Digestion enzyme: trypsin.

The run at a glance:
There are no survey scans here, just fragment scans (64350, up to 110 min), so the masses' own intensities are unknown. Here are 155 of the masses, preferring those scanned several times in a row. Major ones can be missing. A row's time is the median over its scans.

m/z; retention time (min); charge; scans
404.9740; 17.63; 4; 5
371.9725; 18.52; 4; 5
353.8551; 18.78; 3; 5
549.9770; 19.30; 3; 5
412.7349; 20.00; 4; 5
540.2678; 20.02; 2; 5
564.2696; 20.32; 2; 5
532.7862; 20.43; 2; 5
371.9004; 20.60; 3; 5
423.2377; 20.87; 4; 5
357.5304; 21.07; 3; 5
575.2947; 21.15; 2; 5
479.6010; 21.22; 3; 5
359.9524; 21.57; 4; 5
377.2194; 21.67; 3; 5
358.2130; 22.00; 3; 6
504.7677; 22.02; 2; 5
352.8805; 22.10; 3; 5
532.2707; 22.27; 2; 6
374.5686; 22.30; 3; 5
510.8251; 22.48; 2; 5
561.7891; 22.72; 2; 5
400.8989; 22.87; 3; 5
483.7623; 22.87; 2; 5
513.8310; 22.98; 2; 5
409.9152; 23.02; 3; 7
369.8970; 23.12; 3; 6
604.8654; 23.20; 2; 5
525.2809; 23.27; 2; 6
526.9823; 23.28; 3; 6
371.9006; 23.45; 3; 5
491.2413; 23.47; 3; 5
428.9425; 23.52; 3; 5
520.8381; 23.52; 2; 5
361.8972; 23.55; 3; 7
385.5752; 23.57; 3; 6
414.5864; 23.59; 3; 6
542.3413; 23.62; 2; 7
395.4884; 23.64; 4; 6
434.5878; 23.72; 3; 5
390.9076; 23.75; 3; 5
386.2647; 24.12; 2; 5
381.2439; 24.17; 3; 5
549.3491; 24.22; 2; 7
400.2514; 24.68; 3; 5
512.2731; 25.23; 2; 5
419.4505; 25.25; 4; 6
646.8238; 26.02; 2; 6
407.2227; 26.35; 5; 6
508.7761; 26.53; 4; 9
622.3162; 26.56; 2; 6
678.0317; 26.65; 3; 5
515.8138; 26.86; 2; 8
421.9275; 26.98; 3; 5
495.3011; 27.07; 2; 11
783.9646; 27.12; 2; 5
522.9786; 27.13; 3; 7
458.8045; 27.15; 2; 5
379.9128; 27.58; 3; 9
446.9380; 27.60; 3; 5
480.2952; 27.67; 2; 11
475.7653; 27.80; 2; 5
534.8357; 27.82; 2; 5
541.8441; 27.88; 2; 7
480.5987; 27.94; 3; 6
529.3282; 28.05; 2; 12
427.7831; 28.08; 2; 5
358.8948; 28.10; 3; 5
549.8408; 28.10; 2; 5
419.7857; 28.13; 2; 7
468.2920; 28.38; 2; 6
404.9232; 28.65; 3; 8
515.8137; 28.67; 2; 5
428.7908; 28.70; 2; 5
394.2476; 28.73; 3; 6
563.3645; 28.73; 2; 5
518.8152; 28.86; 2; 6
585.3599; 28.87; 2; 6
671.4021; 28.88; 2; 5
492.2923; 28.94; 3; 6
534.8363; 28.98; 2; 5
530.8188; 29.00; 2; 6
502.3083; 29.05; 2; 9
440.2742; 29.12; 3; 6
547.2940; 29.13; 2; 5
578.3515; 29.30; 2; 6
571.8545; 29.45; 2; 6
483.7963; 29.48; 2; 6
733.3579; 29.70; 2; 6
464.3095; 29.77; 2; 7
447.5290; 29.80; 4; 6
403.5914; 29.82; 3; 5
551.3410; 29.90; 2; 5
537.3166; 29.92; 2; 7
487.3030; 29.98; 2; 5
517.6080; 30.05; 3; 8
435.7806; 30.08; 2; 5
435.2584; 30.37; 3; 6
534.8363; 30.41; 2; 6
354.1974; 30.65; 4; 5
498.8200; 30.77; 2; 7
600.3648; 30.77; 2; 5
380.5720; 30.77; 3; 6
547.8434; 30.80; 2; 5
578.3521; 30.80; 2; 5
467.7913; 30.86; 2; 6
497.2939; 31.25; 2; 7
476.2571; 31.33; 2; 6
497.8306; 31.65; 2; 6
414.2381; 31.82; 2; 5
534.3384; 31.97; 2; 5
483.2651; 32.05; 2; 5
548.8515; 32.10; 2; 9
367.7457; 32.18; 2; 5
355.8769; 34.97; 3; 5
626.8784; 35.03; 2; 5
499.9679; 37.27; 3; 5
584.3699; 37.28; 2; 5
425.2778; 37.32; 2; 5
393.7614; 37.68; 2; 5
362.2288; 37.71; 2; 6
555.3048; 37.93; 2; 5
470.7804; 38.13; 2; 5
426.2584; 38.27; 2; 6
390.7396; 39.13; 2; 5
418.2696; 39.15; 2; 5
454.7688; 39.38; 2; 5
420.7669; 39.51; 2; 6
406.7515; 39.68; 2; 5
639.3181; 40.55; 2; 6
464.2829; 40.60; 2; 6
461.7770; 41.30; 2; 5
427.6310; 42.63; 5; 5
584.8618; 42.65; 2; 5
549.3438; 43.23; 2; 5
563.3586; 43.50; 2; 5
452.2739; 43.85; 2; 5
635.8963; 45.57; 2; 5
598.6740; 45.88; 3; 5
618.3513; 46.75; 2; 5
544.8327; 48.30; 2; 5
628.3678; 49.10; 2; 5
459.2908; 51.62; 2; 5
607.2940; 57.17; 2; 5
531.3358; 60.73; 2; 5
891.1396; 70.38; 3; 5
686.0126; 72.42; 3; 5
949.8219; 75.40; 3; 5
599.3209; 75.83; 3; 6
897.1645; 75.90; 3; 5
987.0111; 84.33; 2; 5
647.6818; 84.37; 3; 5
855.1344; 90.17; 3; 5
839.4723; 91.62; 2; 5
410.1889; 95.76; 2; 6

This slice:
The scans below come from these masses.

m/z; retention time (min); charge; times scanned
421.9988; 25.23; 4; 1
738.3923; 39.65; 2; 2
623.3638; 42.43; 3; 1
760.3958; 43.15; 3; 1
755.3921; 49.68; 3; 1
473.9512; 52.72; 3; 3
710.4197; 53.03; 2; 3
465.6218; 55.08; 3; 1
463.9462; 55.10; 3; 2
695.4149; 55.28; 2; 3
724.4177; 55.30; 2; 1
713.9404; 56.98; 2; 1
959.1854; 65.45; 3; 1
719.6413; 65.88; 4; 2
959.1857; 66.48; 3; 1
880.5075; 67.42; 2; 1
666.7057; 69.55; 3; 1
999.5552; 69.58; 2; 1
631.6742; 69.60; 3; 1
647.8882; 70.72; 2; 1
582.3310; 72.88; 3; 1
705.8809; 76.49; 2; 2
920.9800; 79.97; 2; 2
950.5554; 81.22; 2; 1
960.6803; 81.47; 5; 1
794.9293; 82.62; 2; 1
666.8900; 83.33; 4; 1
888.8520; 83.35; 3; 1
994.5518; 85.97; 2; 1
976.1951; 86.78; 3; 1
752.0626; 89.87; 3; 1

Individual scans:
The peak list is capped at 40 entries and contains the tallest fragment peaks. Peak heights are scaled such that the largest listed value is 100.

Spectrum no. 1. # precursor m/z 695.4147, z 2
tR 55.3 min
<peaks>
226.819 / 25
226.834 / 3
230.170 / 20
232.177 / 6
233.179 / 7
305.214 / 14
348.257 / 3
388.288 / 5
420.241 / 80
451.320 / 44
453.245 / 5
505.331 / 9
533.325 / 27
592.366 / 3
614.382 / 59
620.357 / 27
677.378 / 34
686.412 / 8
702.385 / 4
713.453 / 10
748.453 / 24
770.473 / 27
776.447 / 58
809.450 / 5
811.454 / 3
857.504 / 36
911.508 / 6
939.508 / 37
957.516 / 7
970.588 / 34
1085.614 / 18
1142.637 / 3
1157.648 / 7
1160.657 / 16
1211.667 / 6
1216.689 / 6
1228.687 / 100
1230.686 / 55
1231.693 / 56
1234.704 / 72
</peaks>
Candidate: [+304.2071]-DISGVYK[+304.2071] [0.99]
Annotated peaks: 305.214 = tag ion; 420.241 = b1; 451.320 = y1; 505.331 = a2; 533.325 = b2; 592.366 = a3; 614.382 = y2; 620.357 = b3; 677.378 = b4; 686.412 = precursor-H2O^2; 713.453 = y3; 748.453 = a5; 770.473 = y4; 776.447 = b5; 857.504 = y5; 939.508 = b6; 970.588 = y6

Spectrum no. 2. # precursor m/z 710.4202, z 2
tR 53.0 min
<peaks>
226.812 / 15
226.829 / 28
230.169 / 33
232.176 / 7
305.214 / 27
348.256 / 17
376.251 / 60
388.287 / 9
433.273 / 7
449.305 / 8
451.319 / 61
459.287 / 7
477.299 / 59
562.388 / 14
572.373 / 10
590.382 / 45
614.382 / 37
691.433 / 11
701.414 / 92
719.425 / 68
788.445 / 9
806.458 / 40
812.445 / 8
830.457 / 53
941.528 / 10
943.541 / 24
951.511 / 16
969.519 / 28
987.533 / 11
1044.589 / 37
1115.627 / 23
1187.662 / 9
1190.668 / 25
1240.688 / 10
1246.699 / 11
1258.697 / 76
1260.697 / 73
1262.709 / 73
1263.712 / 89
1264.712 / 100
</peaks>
Candidate: [+304.2071]-ATIESYK[+304.2071] [0.99]
Annotated peaks: 305.214 = tag ion; 348.256 = a1; 376.251 = b1; 449.305 = a2; 451.319 = y1; 459.287 = b2-H2O; 477.299 = b2; 562.388 = a3; 572.373 = b3-H2O; 590.382 = b3; 614.382 = y2; 691.433 = a4; 701.414 = y3; 719.425 = b4; 788.445 = b5-H2O; 806.458 = b5; 812.445 = y4-H2O; 830.457 = y4; 941.528 = a6; 943.541 = y5; 951.511 = b6-H2O; 969.519 = b6; 1044.589 = y6

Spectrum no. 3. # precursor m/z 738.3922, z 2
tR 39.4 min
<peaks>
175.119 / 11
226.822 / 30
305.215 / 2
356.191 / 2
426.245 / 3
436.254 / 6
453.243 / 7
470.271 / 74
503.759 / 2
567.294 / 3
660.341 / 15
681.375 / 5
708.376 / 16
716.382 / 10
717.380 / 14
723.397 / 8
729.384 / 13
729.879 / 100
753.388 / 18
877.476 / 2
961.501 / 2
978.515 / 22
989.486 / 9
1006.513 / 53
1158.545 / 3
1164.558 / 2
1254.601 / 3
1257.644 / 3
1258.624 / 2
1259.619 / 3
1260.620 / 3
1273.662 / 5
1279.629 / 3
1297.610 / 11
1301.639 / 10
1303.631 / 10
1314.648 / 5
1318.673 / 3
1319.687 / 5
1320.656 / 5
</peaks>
Candidate: [+304.2071]-MMRPGEPPTR [0.99]
Annotated peaks: 175.119 = y1; 305.215 = tag ion; 356.191 = y3-NH3; 436.254 = b1; 453.243 = y4-NH3; 470.271 = y4; 503.759 = b6^2; 567.294 = b2; 723.397 = b3; 729.384 = precursor-H2O^2; 729.879 = precursor-NH3^2; 753.388 = y7; 877.476 = b5; 978.515 = a6; 989.486 = b6-NH3; 1006.513 = b6

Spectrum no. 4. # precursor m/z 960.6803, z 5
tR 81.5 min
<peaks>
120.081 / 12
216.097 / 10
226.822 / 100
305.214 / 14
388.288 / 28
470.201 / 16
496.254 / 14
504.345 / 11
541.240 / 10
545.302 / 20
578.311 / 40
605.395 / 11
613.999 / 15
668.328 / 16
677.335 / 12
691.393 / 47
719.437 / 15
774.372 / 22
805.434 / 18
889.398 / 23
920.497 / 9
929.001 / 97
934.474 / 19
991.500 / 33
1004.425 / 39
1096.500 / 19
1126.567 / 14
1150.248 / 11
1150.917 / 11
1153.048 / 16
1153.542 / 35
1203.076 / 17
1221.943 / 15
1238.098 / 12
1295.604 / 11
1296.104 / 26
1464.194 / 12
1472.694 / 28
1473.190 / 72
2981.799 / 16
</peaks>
Candidate: not identified

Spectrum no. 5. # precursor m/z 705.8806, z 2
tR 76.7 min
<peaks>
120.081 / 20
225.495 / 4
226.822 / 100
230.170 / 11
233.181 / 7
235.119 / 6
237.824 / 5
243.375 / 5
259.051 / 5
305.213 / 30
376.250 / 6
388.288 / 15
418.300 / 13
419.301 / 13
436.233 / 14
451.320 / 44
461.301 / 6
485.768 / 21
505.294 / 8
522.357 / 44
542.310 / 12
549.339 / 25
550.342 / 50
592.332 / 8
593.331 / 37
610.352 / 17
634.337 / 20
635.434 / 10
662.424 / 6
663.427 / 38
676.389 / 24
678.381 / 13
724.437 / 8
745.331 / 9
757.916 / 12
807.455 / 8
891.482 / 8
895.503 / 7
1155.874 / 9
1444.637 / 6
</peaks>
Candidate: not identified

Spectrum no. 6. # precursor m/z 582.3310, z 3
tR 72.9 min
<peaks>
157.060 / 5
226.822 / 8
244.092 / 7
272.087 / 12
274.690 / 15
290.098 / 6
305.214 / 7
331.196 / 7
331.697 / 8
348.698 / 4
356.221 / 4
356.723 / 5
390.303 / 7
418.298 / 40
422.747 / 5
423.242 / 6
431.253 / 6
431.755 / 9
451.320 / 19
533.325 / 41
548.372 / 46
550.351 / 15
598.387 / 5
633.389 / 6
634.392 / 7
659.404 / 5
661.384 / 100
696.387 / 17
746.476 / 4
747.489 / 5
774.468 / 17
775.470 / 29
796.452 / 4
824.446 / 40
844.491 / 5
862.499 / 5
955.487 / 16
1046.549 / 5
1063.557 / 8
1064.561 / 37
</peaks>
Candidate: [+304.2071]-LYDQMLEPK[+304.2071] [0.98]
Annotated peaks: 274.690 = y2^2; 305.214 = tag ion; 390.303 = a1; 418.298 = b1; 451.320 = y1; 548.372 = y2; 659.404 = y3-H2O; 696.387 = b3; 796.452 = a4; 824.446 = b4; 955.487 = b5

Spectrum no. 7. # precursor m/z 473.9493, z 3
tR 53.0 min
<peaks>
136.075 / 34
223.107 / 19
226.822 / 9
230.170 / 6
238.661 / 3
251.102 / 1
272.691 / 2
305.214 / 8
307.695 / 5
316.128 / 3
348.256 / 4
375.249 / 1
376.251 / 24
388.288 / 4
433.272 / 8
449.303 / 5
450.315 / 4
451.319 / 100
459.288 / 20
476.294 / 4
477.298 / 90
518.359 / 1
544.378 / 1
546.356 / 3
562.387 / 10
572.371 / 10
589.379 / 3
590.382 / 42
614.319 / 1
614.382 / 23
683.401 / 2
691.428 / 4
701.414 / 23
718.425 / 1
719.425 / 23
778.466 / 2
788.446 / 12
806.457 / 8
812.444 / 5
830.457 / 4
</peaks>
The same neutral mass as scan 2, in a different charge state and at about the same time. Recurring here: scan 2's b2, b3, b4, b5, y1, y2, y3 and y4.
Candidate: [+304.2071]-ATIESYK[+304.2071] [0.98]
Annotated peaks: 136.075 = imm(Y); 223.107 = int. SY-CO; 251.102 = int. SY; 305.214 = tag ion; 307.695 = y2^2; 348.256 = a1; 376.251 = b1; 449.303 = a2; 451.319 = y1; 459.288 = b2-H2O; 477.298 = b2; 562.387 = a3; 572.371 = b3-H2O; 590.382 = b3; 614.382 = y2; 683.401 = y3-H2O; 691.428 = a4; 701.414 = y3; 719.425 = b4; 778.466 = a5; 788.446 = b5-H2O; 806.457 = b5; 812.444 = y4-H2O; 830.457 = y4

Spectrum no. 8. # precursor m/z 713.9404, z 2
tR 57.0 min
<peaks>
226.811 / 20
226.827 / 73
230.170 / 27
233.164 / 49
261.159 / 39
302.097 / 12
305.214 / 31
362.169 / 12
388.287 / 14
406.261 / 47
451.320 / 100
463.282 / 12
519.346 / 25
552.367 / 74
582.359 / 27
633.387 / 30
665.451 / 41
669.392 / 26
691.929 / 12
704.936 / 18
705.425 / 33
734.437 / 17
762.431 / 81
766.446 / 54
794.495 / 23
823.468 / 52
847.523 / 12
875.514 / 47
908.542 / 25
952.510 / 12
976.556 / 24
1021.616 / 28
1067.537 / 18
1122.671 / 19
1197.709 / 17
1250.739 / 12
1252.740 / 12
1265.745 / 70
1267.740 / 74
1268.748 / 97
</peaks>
Candidate: [+304.2071]-TLNEITK[+304.2071] [0.99]
Annotated peaks: 305.214 = tag ion; 406.261 = b1; 451.320 = y1; 519.346 = b2; 552.367 = y2; 633.387 = b3; 665.451 = y3; 704.936 = precursor-H2O^2; 705.425 = precursor-NH3^2; 734.437 = a4; 762.431 = b4; 794.495 = y4; 847.523 = a5; 875.514 = b5; 908.542 = y5; 976.556 = b6; 1021.616 = y6

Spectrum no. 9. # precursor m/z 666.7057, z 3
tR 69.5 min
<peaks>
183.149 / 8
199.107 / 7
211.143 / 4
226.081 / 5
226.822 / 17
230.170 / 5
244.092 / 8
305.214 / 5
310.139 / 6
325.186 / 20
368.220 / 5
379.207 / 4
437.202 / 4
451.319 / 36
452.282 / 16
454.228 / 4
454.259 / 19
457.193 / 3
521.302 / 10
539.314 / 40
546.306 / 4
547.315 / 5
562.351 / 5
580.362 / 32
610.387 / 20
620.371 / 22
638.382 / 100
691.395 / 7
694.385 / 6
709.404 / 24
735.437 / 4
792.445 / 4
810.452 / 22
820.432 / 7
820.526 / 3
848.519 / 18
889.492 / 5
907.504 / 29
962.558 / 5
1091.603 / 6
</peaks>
Candidate: [+304.2071]-FSVPINEPTEEK[+304.2071] [0.99]
Annotated peaks: 183.149 = int. PI-CO; 199.107 = int. PT; 211.143 = int. PI; 226.081 = int. NE-H2O; 244.092 = int. NE; 305.214 = tag ion; 325.186 = int. PIN; 451.319 = y1; 452.282 = b1; 454.228 = int. PINE; 454.259 = y5^2; 457.193 = int. EPTE; 521.302 = b2-H2O; 539.314 = b2; 562.351 = y2-H2O; 580.362 = y2; 610.387 = a3; 620.371 = b3-H2O; 638.382 = b3; 691.395 = y3-H2O; 709.404 = y3; 735.437 = b4; 792.445 = y4-H2O; 810.452 = y4; 820.526 = a5; 848.519 = b5; 889.492 = y5-H2O; 907.504 = y5; 962.558 = b6; 1091.603 = b7

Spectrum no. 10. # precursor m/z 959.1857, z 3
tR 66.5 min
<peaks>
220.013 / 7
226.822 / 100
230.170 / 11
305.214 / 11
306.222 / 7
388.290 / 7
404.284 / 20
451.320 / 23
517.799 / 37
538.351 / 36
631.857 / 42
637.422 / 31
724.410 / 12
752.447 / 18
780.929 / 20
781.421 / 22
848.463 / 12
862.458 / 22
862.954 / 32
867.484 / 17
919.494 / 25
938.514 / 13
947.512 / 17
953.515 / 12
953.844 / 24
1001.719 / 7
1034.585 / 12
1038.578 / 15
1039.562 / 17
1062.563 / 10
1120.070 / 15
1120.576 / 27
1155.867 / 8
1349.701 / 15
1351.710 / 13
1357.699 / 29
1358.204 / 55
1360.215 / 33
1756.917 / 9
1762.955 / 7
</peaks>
Candidate: [+304.2071]-VVYRPDIN[+0.9840]QGNYLTANDVSK[+304.2071] [0.75] / [+304.2071]-VVYRPDINQGNYLTAN[+0.9840]DVSK[+304.2071] [0.20]
Too few site-determining ions to place the modification firmly.
Annotated peaks for the first candidate: 305.214 = tag ion; 404.284 = b1; 451.320 = y1; 517.799 = b6^2; 538.351 = y2; 631.857 = b8^2; 637.422 = y3; 752.447 = y4; 781.421 = b11^2; 862.954 = b12^2; 919.494 = b13^2; 953.515 = precursor-NH3^3; 953.844 = precursor-NH3^3 iso1; 1034.585 = b6; 1038.578 = y7; 1062.563 = b16^2; 1120.070 = b17^2; 1120.576 = b17^2 iso1

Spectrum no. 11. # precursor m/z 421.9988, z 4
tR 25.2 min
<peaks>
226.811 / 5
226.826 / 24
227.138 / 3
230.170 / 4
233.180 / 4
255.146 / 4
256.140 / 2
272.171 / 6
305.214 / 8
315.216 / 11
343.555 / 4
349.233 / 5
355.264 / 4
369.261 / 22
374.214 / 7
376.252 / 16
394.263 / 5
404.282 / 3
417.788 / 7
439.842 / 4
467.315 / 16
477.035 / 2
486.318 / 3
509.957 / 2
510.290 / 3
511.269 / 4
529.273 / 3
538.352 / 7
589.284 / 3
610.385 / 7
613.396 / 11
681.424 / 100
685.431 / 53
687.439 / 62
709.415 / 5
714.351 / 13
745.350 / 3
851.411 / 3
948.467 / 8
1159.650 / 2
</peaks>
Candidate: [+304.2071]-K[+304.2071]PHGQQQ[+0.9840]PR [0.50] / [+304.2071]-K[+304.2071]PHGQQ[+0.9840]QPR [0.45]
Too few site-determining ions to place the modification firmly.
Annotated peaks for the first candidate: 255.146 = y2-NH3; 272.171 = y2; 305.214 = tag ion; 343.555 = b4^3; 369.261 = b1^2; 417.788 = b2^2; 486.318 = b3^2; 529.273 = y4; 714.351 = y6; 851.411 = y7; 948.467 = y8

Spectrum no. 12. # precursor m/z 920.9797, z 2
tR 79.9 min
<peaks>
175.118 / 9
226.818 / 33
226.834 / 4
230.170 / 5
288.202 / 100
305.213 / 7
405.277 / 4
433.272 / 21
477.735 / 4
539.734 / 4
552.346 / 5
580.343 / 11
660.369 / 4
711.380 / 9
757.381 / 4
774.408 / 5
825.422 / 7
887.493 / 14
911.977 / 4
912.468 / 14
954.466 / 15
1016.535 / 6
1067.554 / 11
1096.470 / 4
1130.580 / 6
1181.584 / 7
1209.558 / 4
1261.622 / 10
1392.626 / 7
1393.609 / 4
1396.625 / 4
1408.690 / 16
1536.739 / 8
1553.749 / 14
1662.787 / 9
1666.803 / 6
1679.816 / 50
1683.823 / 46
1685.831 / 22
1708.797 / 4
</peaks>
Candidate: [+304.2071]-QFMNELNSGLDLR [0.99]
Annotated peaks: 175.118 = y1; 288.202 = y2; 305.213 = tag ion; 405.277 = a1; 433.272 = b1; 552.346 = a2; 580.343 = b2; 660.369 = y6; 711.380 = b3; 757.381 = y7-NH3; 774.408 = y7; 825.422 = b4; 887.493 = y8; 911.977 = precursor-H2O^2; 912.468 = precursor-NH3^2; 954.466 = b5; 1016.535 = y9; 1067.554 = b6; 1130.580 = y10; 1181.584 = b7; 1261.622 = y11; 1408.690 = y12; 1536.739 = b11-NH3; 1553.749 = b11

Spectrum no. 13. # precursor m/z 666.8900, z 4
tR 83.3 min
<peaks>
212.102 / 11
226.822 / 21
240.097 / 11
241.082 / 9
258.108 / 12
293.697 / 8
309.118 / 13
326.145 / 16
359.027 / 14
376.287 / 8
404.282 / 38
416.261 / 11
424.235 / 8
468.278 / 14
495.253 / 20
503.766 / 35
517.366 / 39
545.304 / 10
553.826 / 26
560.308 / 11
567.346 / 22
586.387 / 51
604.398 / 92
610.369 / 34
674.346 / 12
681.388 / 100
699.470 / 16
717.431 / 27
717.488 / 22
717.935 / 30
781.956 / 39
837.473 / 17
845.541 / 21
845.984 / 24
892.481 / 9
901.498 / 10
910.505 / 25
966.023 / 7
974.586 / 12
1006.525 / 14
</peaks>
Candidate: [+304.2071]-VLSLQEQETLIK[+304.2071]EEIQR [0.99]
Annotated peaks: 240.097 = int. QE-H2O; 258.108 = int. QE; 376.287 = a1; 404.282 = b1; 416.261 = y3; 517.366 = b2; 545.304 = y4; 553.826 = y6^2; 586.387 = b3-H2O; 604.398 = b3; 610.369 = y7^2; 674.346 = y5; 699.470 = b4-H2O; 717.431 = y9^2; 717.488 = b4; 717.935 = y9^2 iso1; 781.956 = y10^2; 837.473 = y11-NH3^2; 845.541 = b5; 845.984 = y11^2; 901.498 = y12-H2O^2; 910.505 = y12^2; 966.023 = y13-NH3^2; 974.586 = b6

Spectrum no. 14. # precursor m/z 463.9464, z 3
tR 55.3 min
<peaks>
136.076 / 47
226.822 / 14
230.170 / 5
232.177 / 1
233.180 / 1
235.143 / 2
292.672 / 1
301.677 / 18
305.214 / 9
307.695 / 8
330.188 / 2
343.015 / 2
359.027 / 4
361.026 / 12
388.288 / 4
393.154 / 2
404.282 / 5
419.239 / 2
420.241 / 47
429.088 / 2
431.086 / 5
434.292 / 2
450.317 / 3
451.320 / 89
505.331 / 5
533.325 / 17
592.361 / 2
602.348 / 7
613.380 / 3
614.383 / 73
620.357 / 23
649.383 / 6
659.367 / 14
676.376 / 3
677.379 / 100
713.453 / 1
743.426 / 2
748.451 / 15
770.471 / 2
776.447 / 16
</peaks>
The same neutral mass as scan 1, at another charge and at about the same time. Recurring here: scan 1's b2, b3, b4, b5, y1, y2, y3 and y4.
Candidate: [+304.2071]-DISGVYK[+304.2071] [0.99]
Annotated peaks: 136.076 = imm(Y); 305.214 = tag ion; 307.695 = y2^2; 420.241 = b1; 434.292 = y1-NH3; 451.320 = y1; 505.331 = a2; 533.325 = b2; 592.361 = a3; 602.348 = b3-H2O; 614.383 = y2; 620.357 = b3; 649.383 = a4; 659.367 = b4-H2O; 677.379 = b4; 713.453 = y3; 748.451 = a5; 770.471 = y4; 776.447 = b5

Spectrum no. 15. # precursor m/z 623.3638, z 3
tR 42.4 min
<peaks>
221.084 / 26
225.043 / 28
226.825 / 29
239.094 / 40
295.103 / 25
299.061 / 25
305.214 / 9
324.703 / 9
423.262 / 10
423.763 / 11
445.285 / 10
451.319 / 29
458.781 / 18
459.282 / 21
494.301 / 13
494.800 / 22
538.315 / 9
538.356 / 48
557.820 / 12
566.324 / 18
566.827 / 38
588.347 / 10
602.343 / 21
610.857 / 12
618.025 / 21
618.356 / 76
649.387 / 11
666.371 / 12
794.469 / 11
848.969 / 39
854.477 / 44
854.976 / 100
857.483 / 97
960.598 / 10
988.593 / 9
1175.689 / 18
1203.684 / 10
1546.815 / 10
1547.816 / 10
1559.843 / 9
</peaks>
Candidate: [+304.2071]-REIAAAASGAQSK[+304.2071] [0.99]
Annotated peaks: 305.214 = tag ion; 324.703 = y3-H2O^2; 423.262 = b5^2; 423.763 = b5^2 iso1; 451.319 = y1; 458.781 = b6^2; 459.282 = b6^2 iso1; 494.301 = b7^2; 538.356 = y2; 566.324 = b9^2; 649.387 = y3-NH3; 794.469 = y5

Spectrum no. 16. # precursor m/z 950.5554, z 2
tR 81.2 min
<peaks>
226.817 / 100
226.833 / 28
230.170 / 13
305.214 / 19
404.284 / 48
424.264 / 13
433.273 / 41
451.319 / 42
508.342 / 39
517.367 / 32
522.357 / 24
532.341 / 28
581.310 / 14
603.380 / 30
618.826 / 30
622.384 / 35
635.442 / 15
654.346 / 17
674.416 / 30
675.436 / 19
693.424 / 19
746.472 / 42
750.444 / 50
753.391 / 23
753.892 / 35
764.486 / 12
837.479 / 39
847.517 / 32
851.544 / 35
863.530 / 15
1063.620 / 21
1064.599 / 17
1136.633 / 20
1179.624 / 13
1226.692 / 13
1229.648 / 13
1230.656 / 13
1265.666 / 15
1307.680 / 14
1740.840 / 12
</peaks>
Candidate: [+304.2071]-QVAAYLADEIAK[+304.2071] [0.99]
Annotated peaks: 305.214 = tag ion; 433.273 = b1; 451.319 = y1; 522.357 = y2; 532.341 = b2; 603.380 = b3; 635.442 = y3; 674.416 = b4; 746.472 = y4-H2O; 764.486 = y4; 837.479 = b5; 1063.620 = y7; 1136.633 = b8; 1226.692 = y8; 1265.666 = b9

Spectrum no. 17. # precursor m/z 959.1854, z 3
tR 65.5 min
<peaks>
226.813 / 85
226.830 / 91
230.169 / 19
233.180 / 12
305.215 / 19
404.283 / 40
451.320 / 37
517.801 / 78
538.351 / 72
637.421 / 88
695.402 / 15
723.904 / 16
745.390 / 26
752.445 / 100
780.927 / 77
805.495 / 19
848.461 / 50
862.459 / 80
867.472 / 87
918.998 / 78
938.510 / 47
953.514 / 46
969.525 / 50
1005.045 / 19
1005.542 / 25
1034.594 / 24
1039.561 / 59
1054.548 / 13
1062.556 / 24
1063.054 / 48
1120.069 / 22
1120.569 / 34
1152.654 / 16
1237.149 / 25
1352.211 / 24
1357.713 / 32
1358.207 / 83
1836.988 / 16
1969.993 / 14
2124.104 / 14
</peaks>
Candidate: [+304.2071]-VVYRPDINQGNYLTAN[+0.9840]DVSK[+304.2071] [0.99]
Annotated peaks: 305.215 = tag ion; 404.283 = b1; 451.320 = y1; 517.801 = b6^2; 538.351 = y2; 637.421 = y3; 695.402 = b9^2; 723.904 = b10^2; 752.445 = y4; 780.927 = b11^2; 805.495 = b4-NH3; 862.459 = b12^2; 867.472 = y5; 918.998 = b13^2; 938.510 = y6; 953.514 = precursor-NH3^3; 969.525 = b14^2; 1005.045 = b15^2; 1005.542 = b15^2 iso1; 1034.594 = b6; 1039.561 = y7; 1062.556 = b16^2; 1063.054 = b16^2 iso1; 1120.069 = b17^2; 1120.569 = b17^2 iso1; 1152.654 = y8; 1836.988 = b13; 2124.104 = b16

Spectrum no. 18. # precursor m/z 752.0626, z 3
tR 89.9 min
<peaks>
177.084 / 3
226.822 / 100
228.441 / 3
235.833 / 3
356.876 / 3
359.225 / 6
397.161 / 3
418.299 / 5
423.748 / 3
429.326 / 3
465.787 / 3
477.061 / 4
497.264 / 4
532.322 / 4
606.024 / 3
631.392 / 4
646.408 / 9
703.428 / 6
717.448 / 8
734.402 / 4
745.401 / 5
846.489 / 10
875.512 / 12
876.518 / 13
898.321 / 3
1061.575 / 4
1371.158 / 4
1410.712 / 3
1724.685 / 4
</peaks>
Candidate: [+304.2071]-LLDAEM[+15.9949]ADAEPFVFLPR [0.90]
Annotated peaks: 418.299 = b1; 532.322 = y4; 631.392 = y5; 646.408 = b3; 717.448 = b4; 846.489 = b5; 875.512 = y7; 876.518 = y7 iso1

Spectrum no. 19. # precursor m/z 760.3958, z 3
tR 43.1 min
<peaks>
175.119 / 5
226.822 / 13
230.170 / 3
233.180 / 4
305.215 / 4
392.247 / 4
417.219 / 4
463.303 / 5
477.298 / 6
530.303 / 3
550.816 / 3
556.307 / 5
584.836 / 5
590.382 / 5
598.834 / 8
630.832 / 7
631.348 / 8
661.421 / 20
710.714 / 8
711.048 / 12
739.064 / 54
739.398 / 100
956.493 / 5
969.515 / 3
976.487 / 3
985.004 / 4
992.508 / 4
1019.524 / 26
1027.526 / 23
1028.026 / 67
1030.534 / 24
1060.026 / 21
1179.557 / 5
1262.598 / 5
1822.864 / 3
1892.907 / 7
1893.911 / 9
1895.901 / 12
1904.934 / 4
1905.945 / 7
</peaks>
Candidate: [+304.2071]-SK[+304.2071]EM[+15.9949]C[+57.0215]PYQTLNQR [0.90]
Annotated peaks: 175.119 = y1; 305.215 = tag ion; 392.247 = b1; 417.219 = y3; 477.298 = b3^2; 530.303 = y4; 550.816 = b4^2; 630.832 = b5^2; 631.348 = y5; 739.064 = precursor-CH4SO^3; 739.398 = precursor-CH4SO^3 iso1; 1019.524 = y8; 1179.557 = y9; 1262.598 = y10-CH4SO

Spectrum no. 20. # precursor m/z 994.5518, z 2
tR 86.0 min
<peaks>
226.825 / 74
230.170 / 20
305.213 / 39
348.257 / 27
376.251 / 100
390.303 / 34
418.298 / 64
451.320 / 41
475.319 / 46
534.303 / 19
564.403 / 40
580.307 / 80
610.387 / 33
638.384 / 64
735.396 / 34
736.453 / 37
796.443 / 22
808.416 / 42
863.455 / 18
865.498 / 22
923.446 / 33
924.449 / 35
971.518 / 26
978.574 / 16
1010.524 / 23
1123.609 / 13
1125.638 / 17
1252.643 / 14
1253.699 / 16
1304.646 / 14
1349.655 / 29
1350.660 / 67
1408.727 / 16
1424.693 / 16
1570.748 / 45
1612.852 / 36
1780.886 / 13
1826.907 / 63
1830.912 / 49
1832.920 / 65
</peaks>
Candidate: [+304.2071]-APFDQFLEGDIK[+304.2071] [0.99]
Annotated peaks: 305.213 = tag ion; 348.257 = a1; 376.251 = b1; 451.320 = y1; 564.403 = y2; 735.396 = b4; 736.453 = y4; 863.455 = b5; 865.498 = y5; 978.574 = y6; 1010.524 = b6; 1123.609 = b7; 1125.638 = y7; 1252.643 = b8; 1253.699 = y8; 1424.693 = b10; 1612.852 = y11

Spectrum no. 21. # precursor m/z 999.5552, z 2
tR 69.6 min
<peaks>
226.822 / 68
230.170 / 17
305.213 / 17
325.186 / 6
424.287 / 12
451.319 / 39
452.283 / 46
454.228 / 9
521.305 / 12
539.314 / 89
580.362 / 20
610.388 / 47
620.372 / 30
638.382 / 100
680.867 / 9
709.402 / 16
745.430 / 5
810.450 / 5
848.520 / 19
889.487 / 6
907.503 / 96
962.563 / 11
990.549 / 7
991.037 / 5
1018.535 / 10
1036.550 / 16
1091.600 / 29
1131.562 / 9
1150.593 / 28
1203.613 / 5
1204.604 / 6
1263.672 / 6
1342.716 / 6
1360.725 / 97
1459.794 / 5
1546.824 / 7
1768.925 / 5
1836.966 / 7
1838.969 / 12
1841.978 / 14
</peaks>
The same neutral mass as scan 9, at another charge and at about the same time. The peaks in common include that scan's b5, b6, b7, y1, y2, y3, y4 and y5.
Candidate: [+304.2071]-FSVPINEPTEEK[+304.2071] [0.99]
Annotated peaks: 305.213 = tag ion; 325.186 = int. PIN; 424.287 = a1; 451.319 = y1; 452.283 = b1; 454.228 = int. PINE; 521.305 = b2-H2O; 539.314 = b2; 580.362 = y2; 610.388 = a3; 620.372 = b3-H2O; 638.382 = b3; 680.867 = y9^2; 709.402 = y3; 810.450 = y4; 848.520 = b5; 889.487 = y5-H2O; 907.503 = y5; 962.563 = b6; 990.549 = precursor-H2O^2; 991.037 = precursor-NH3^2; 1018.535 = y6-H2O; 1036.550 = y6; 1091.600 = b7; 1150.593 = y7; 1263.672 = y8; 1342.716 = y9-H2O; 1360.725 = y9; 1459.794 = y10; 1546.824 = y11

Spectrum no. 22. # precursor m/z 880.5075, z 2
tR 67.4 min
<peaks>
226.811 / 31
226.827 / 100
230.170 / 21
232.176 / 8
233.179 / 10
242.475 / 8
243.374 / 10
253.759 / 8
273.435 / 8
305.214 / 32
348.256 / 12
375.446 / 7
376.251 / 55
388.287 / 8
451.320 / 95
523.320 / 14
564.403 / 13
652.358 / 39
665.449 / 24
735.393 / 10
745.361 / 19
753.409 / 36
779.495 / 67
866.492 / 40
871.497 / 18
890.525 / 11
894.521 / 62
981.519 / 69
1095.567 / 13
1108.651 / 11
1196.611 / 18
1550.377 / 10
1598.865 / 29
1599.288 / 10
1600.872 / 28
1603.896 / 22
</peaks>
Candidate: [+304.2071]-AFETLN[+0.9840]NTIK[+304.2071] [0.99]
Annotated peaks: 305.214 = tag ion; 348.256 = a1; 376.251 = b1; 451.320 = y1; 523.320 = b2; 564.403 = y2; 652.358 = b3; 665.449 = y3; 735.393 = b4-H2O; 753.409 = b4; 779.495 = y4; 866.492 = b5; 871.497 = precursor-H2O^2; 894.521 = y5; 981.519 = b6; 1095.567 = b7; 1108.651 = y7; 1196.611 = b8

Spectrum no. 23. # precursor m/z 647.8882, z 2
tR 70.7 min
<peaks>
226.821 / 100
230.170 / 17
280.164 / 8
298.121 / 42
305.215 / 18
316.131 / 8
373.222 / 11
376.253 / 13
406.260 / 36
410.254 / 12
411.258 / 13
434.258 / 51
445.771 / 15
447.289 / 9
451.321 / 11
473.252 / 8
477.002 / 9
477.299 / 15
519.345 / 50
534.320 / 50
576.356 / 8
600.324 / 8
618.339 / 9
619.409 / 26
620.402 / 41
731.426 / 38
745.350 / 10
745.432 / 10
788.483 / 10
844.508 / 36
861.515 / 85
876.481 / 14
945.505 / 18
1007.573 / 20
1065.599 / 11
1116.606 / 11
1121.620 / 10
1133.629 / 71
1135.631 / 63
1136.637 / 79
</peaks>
Candidate: [+304.2071]-EPSLIYLR [0.95]
Annotated peaks: 305.215 = tag ion; 406.260 = a1; 411.258 = int. PSLI; 434.258 = b1; 600.324 = b3-H2O; 618.339 = b3; 731.426 = b4; 844.508 = b5; 861.515 = y7; 1007.573 = b6

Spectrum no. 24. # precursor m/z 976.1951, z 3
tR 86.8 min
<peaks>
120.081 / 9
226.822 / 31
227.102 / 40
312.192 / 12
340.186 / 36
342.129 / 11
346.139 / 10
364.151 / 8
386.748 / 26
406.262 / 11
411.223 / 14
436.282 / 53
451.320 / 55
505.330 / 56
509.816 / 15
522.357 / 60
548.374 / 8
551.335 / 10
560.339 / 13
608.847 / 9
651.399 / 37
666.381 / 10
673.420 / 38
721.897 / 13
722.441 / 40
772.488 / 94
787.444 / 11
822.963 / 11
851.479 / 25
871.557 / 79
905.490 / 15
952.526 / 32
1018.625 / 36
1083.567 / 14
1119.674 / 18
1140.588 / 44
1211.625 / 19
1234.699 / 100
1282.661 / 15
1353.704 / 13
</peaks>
Candidate: [+304.2071]-TVPAVVFTDPEIAAAGMTEAEAK[+304.2071] [0.99]
Annotated peaks: 120.081 = imm(F); 227.102 = int. PE; 340.186 = int. PEI; 342.129 = int. DPE; 346.139 = int. FTD-H2O; 364.151 = int. FTD; 406.262 = b1; 411.223 = int. PEIA; 451.320 = y1; 505.330 = b2; 522.357 = y2; 651.399 = y3; 673.420 = b4; 722.441 = y4; 772.488 = b5; 851.479 = y5; 871.557 = b6; 952.526 = y6; 1018.625 = b7; 1083.567 = y7; 1119.674 = b8; 1140.588 = y8; 1211.625 = y9; 1234.699 = b9; 1282.661 = y10; 1353.704 = y11

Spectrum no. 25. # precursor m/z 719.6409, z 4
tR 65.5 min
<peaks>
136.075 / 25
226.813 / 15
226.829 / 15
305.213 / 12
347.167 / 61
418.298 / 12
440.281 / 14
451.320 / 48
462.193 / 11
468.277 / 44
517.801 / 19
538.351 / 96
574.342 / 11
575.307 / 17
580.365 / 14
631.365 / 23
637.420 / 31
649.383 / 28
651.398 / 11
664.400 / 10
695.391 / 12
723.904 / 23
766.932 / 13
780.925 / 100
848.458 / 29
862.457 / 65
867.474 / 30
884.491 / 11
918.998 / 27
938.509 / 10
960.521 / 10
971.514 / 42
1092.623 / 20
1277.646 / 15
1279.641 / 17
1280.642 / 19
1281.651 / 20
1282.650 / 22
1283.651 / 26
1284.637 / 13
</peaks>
The same neutral mass as scan 17, at another charge and at about the same time. Shared peaks include scan 17's b11^2, b12^2, b13^2, y1, y2, y3, y5 and y6.
Candidate: [+304.2071]-VVYRPDINQGNYLTAN[+0.9840]DVSK[+304.2071] [0.95]
Annotated peaks: 136.075 = imm(Y); 305.213 = tag ion; 451.320 = y1; 517.801 = b6^2; 538.351 = y2; 574.342 = b7^2; 631.365 = b8^2; 637.420 = y3; 695.391 = b9^2; 723.904 = b10^2; 780.925 = b11^2; 862.457 = b12^2; 867.474 = y5; 918.998 = b13^2; 938.509 = y6; 960.521 = b14-H2O^2

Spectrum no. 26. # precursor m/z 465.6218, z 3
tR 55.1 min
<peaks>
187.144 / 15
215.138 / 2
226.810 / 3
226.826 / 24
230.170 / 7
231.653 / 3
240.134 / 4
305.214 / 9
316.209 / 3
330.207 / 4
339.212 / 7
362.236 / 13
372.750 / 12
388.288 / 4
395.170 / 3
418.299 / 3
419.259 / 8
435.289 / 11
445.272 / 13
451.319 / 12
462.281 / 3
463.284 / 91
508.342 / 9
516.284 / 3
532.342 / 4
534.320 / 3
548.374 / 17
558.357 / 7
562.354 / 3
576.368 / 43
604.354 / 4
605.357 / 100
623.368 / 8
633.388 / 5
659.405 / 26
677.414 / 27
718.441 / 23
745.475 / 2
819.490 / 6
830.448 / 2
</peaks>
Candidate: [+304.2071]-GTITIN[-17.0265]GK[+304.2071] [0.75]
Annotated peaks: 187.144 = int. TI-CO; 215.138 = int. TI; 305.214 = tag ion; 362.236 = b1; 435.289 = a2; 445.272 = b2-H2O; 451.319 = y1; 463.284 = b2; 508.342 = y2; 548.374 = a3; 558.357 = b3-H2O; 576.368 = b3; 605.357 = y3; 659.405 = b4-H2O; 677.414 = b4; 718.441 = y4; 819.490 = y5

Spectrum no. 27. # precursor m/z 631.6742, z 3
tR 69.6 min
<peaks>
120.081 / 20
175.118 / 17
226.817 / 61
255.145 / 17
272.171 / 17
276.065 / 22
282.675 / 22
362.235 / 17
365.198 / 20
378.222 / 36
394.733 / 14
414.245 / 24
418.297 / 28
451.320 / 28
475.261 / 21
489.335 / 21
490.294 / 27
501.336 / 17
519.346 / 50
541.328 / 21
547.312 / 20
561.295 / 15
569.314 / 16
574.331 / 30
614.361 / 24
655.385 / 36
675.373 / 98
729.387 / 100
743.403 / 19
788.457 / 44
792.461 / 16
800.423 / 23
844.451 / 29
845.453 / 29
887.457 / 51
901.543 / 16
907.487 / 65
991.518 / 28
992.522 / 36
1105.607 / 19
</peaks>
Candidate: [+304.2071]-LTLC[+57.0215]DVSAPAVEASR [0.99]
Annotated peaks: 175.118 = y1; 365.198 = y7^2; 418.297 = b1; 501.336 = b2-H2O; 519.346 = b2; 561.295 = y5; 729.387 = y7; 792.461 = b4; 800.423 = y8; 887.457 = y9; 907.487 = b5

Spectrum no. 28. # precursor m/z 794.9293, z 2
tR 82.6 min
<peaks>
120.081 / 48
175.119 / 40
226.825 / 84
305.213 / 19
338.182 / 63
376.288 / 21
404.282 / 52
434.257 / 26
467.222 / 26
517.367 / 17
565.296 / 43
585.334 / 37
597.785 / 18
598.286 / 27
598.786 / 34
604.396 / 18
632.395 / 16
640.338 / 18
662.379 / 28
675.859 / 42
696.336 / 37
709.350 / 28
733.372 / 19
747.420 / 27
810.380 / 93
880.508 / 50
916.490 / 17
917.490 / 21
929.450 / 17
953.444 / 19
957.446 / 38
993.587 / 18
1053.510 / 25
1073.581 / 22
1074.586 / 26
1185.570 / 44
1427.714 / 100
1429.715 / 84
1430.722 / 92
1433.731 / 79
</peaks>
Candidate: [+304.2071]-VSLFEIEEYR [0.98]
Annotated peaks: 120.081 = imm(F); 175.119 = y1; 305.213 = tag ion; 338.182 = y2; 376.288 = a1; 404.282 = b1; 467.222 = y3; 604.396 = b3; 709.350 = y5; 880.508 = b5; 993.587 = b6; 1185.570 = y9
Probably mixed in: [+304.2071]-VIDDEGNM[+15.9949]LGVMTVPEALR, charge 3, m/z 793.74; its peaks: 517.367 = b2; 585.334 = y5; 632.395 = b3; 747.420 = b4; 916.490 = y8

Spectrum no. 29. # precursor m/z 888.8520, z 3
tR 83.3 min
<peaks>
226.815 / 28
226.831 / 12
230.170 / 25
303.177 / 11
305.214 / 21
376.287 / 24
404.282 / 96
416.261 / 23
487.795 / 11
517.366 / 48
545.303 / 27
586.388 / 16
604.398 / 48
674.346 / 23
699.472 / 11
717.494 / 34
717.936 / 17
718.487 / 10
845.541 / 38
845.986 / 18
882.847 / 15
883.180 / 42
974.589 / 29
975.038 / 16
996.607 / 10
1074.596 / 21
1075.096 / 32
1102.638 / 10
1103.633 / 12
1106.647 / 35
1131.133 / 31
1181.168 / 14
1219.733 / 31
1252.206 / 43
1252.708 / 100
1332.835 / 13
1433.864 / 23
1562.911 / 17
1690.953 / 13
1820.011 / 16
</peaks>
Same neutral mass as scan 13, in a different charge state and at about the same time. Shared peaks include scan 13's b2, b3, b5, b6, y3, y4, y5 and y11^2.
Candidate: [+304.2071]-VLSLQEQETLIK[+304.2071]EEIQR [0.99]
Annotated peaks: 303.177 = y2; 305.214 = tag ion; 376.287 = a1; 404.282 = b1; 416.261 = y3; 517.366 = b2; 545.303 = y4; 586.388 = b3-H2O; 604.398 = b3; 674.346 = y5; 699.472 = b4-H2O; 845.541 = b5; 845.986 = y11^2; 882.847 = precursor-H2O^3; 883.180 = precursor-NH3^3; 974.589 = b6; 1074.596 = y15^2; 1075.096 = y15^2 iso1; 1102.638 = b7; 1103.633 = b7 iso1; 1106.647 = y6; 1131.133 = y16^2; 1219.733 = y7; 1433.864 = y9; 1562.911 = y10; 1690.953 = y11; 1820.011 = y12

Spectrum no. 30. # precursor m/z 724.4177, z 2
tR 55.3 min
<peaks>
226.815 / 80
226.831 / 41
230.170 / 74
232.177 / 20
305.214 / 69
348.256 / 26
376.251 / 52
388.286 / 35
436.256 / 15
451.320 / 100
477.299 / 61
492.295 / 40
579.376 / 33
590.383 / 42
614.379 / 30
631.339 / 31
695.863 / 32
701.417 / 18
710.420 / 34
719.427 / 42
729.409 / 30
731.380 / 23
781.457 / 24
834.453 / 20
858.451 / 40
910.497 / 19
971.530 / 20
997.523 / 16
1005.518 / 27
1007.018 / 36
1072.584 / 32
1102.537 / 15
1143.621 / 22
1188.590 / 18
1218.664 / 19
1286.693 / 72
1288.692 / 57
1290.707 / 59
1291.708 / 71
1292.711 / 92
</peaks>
Against scan 7, this peptide measures about 27.99 Da heavier. Recurring here: scan 7's b1, b2, b3, b4, y1 and y2. Moved by the same mass: that scan's b5 to 834.453, y3 to 729.409, y4 to 858.451.
Candidate: [+304.2071]-ATIES[+27.9949]YK[+304.2071] [0.90]
Annotated peaks: 305.214 = tag ion; 348.256 = a1; 376.251 = b1; 451.320 = y1; 477.299 = b2; 590.383 = b3; 614.379 = y2; 701.417 = b4-H2O; 719.427 = b4; 729.409 = y3; 834.453 = b5; 858.451 = y4; 971.530 = y5; 997.523 = b6; 1072.584 = y6

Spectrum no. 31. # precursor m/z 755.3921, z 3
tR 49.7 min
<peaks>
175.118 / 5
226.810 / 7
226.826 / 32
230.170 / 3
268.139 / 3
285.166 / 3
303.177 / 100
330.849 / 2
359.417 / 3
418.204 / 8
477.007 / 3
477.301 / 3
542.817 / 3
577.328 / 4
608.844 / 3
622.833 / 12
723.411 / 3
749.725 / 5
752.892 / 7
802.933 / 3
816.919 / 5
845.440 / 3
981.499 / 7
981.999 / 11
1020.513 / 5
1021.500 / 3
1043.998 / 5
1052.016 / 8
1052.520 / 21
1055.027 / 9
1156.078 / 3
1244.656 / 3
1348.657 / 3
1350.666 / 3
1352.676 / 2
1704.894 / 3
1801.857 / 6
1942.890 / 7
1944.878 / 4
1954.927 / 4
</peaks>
Candidate: [+304.2071]-SK[+304.2071]EMC[+57.0215]PYQTLN[+0.9840]QR [0.99]
Annotated peaks: 175.118 = y1; 285.166 = y2-H2O; 303.177 = y2; 418.204 = y3; 477.301 = b3^2; 542.817 = b4^2; 622.833 = b5^2; 752.892 = b7^2; 816.919 = b8^2; 981.499 = b11^2; 981.999 = b11^2 iso1; 1020.513 = y8; 1244.656 = b5

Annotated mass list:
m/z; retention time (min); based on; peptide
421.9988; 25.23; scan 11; [+304.2071]-K[+304.2071]PHGQQQ[+0.9840]PR (site uncertain)
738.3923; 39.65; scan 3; [+304.2071]-MMRPGEPPTR
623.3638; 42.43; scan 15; [+304.2071]-REIAAAASGAQSK[+304.2071]
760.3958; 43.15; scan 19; [+304.2071]-SK[+304.2071]EM[+15.9949]C[+57.0215]PYQTLNQR
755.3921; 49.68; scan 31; [+304.2071]-SK[+304.2071]EMC[+57.0215]PYQTLN[+0.9840]QR
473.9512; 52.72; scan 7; [+304.2071]-ATIESYK[+304.2071]
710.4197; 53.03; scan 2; [+304.2071]-ATIESYK[+304.2071]
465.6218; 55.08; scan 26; [+304.2071]-GTITIN[-17.0265]GK[+304.2071] (uncertain)
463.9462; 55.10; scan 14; [+304.2071]-DISGVYK[+304.2071]
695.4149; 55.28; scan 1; [+304.2071]-DISGVYK[+304.2071]
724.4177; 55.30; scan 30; [+304.2071]-ATIES[+27.9949]YK[+304.2071]
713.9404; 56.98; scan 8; [+304.2071]-TLNEITK[+304.2071]
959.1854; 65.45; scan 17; [+304.2071]-VVYRPDINQGNYLTAN[+0.9840]DVSK[+304.2071]
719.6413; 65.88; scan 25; [+304.2071]-VVYRPDINQGNYLTAN[+0.9840]DVSK[+304.2071]
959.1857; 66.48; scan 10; [+304.2071]-VVYRPDIN[+0.9840]QGNYLTANDVSK[+304.2071] (site uncertain)
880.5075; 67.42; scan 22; [+304.2071]-AFETLN[+0.9840]NTIK[+304.2071]
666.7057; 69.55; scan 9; [+304.2071]-FSVPINEPTEEK[+304.2071]
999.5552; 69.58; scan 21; [+304.2071]-FSVPINEPTEEK[+304.2071]
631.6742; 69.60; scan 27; [+304.2071]-LTLC[+57.0215]DVSAPAVEASR
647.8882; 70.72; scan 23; [+304.2071]-EPSLIYLR
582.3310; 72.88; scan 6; [+304.2071]-LYDQMLEPK[+304.2071]
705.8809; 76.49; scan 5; not assigned
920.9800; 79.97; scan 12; [+304.2071]-QFMNELNSGLDLR
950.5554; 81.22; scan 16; [+304.2071]-QVAAYLADEIAK[+304.2071]
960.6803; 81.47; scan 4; not assigned
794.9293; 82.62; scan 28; [+304.2071]-VSLFEIEEYR
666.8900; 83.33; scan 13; [+304.2071]-VLSLQEQETLIK[+304.2071]EEIQR
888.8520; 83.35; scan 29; [+304.2071]-VLSLQEQETLIK[+304.2071]EEIQR
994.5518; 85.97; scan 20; [+304.2071]-APFDQFLEGDIK[+304.2071]
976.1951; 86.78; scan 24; [+304.2071]-TVPAVVFTDPEIAAAGMTEAEAK[+304.2071]
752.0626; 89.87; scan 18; [+304.2071]-LLDAEM[+15.9949]ADAEPFVFLPR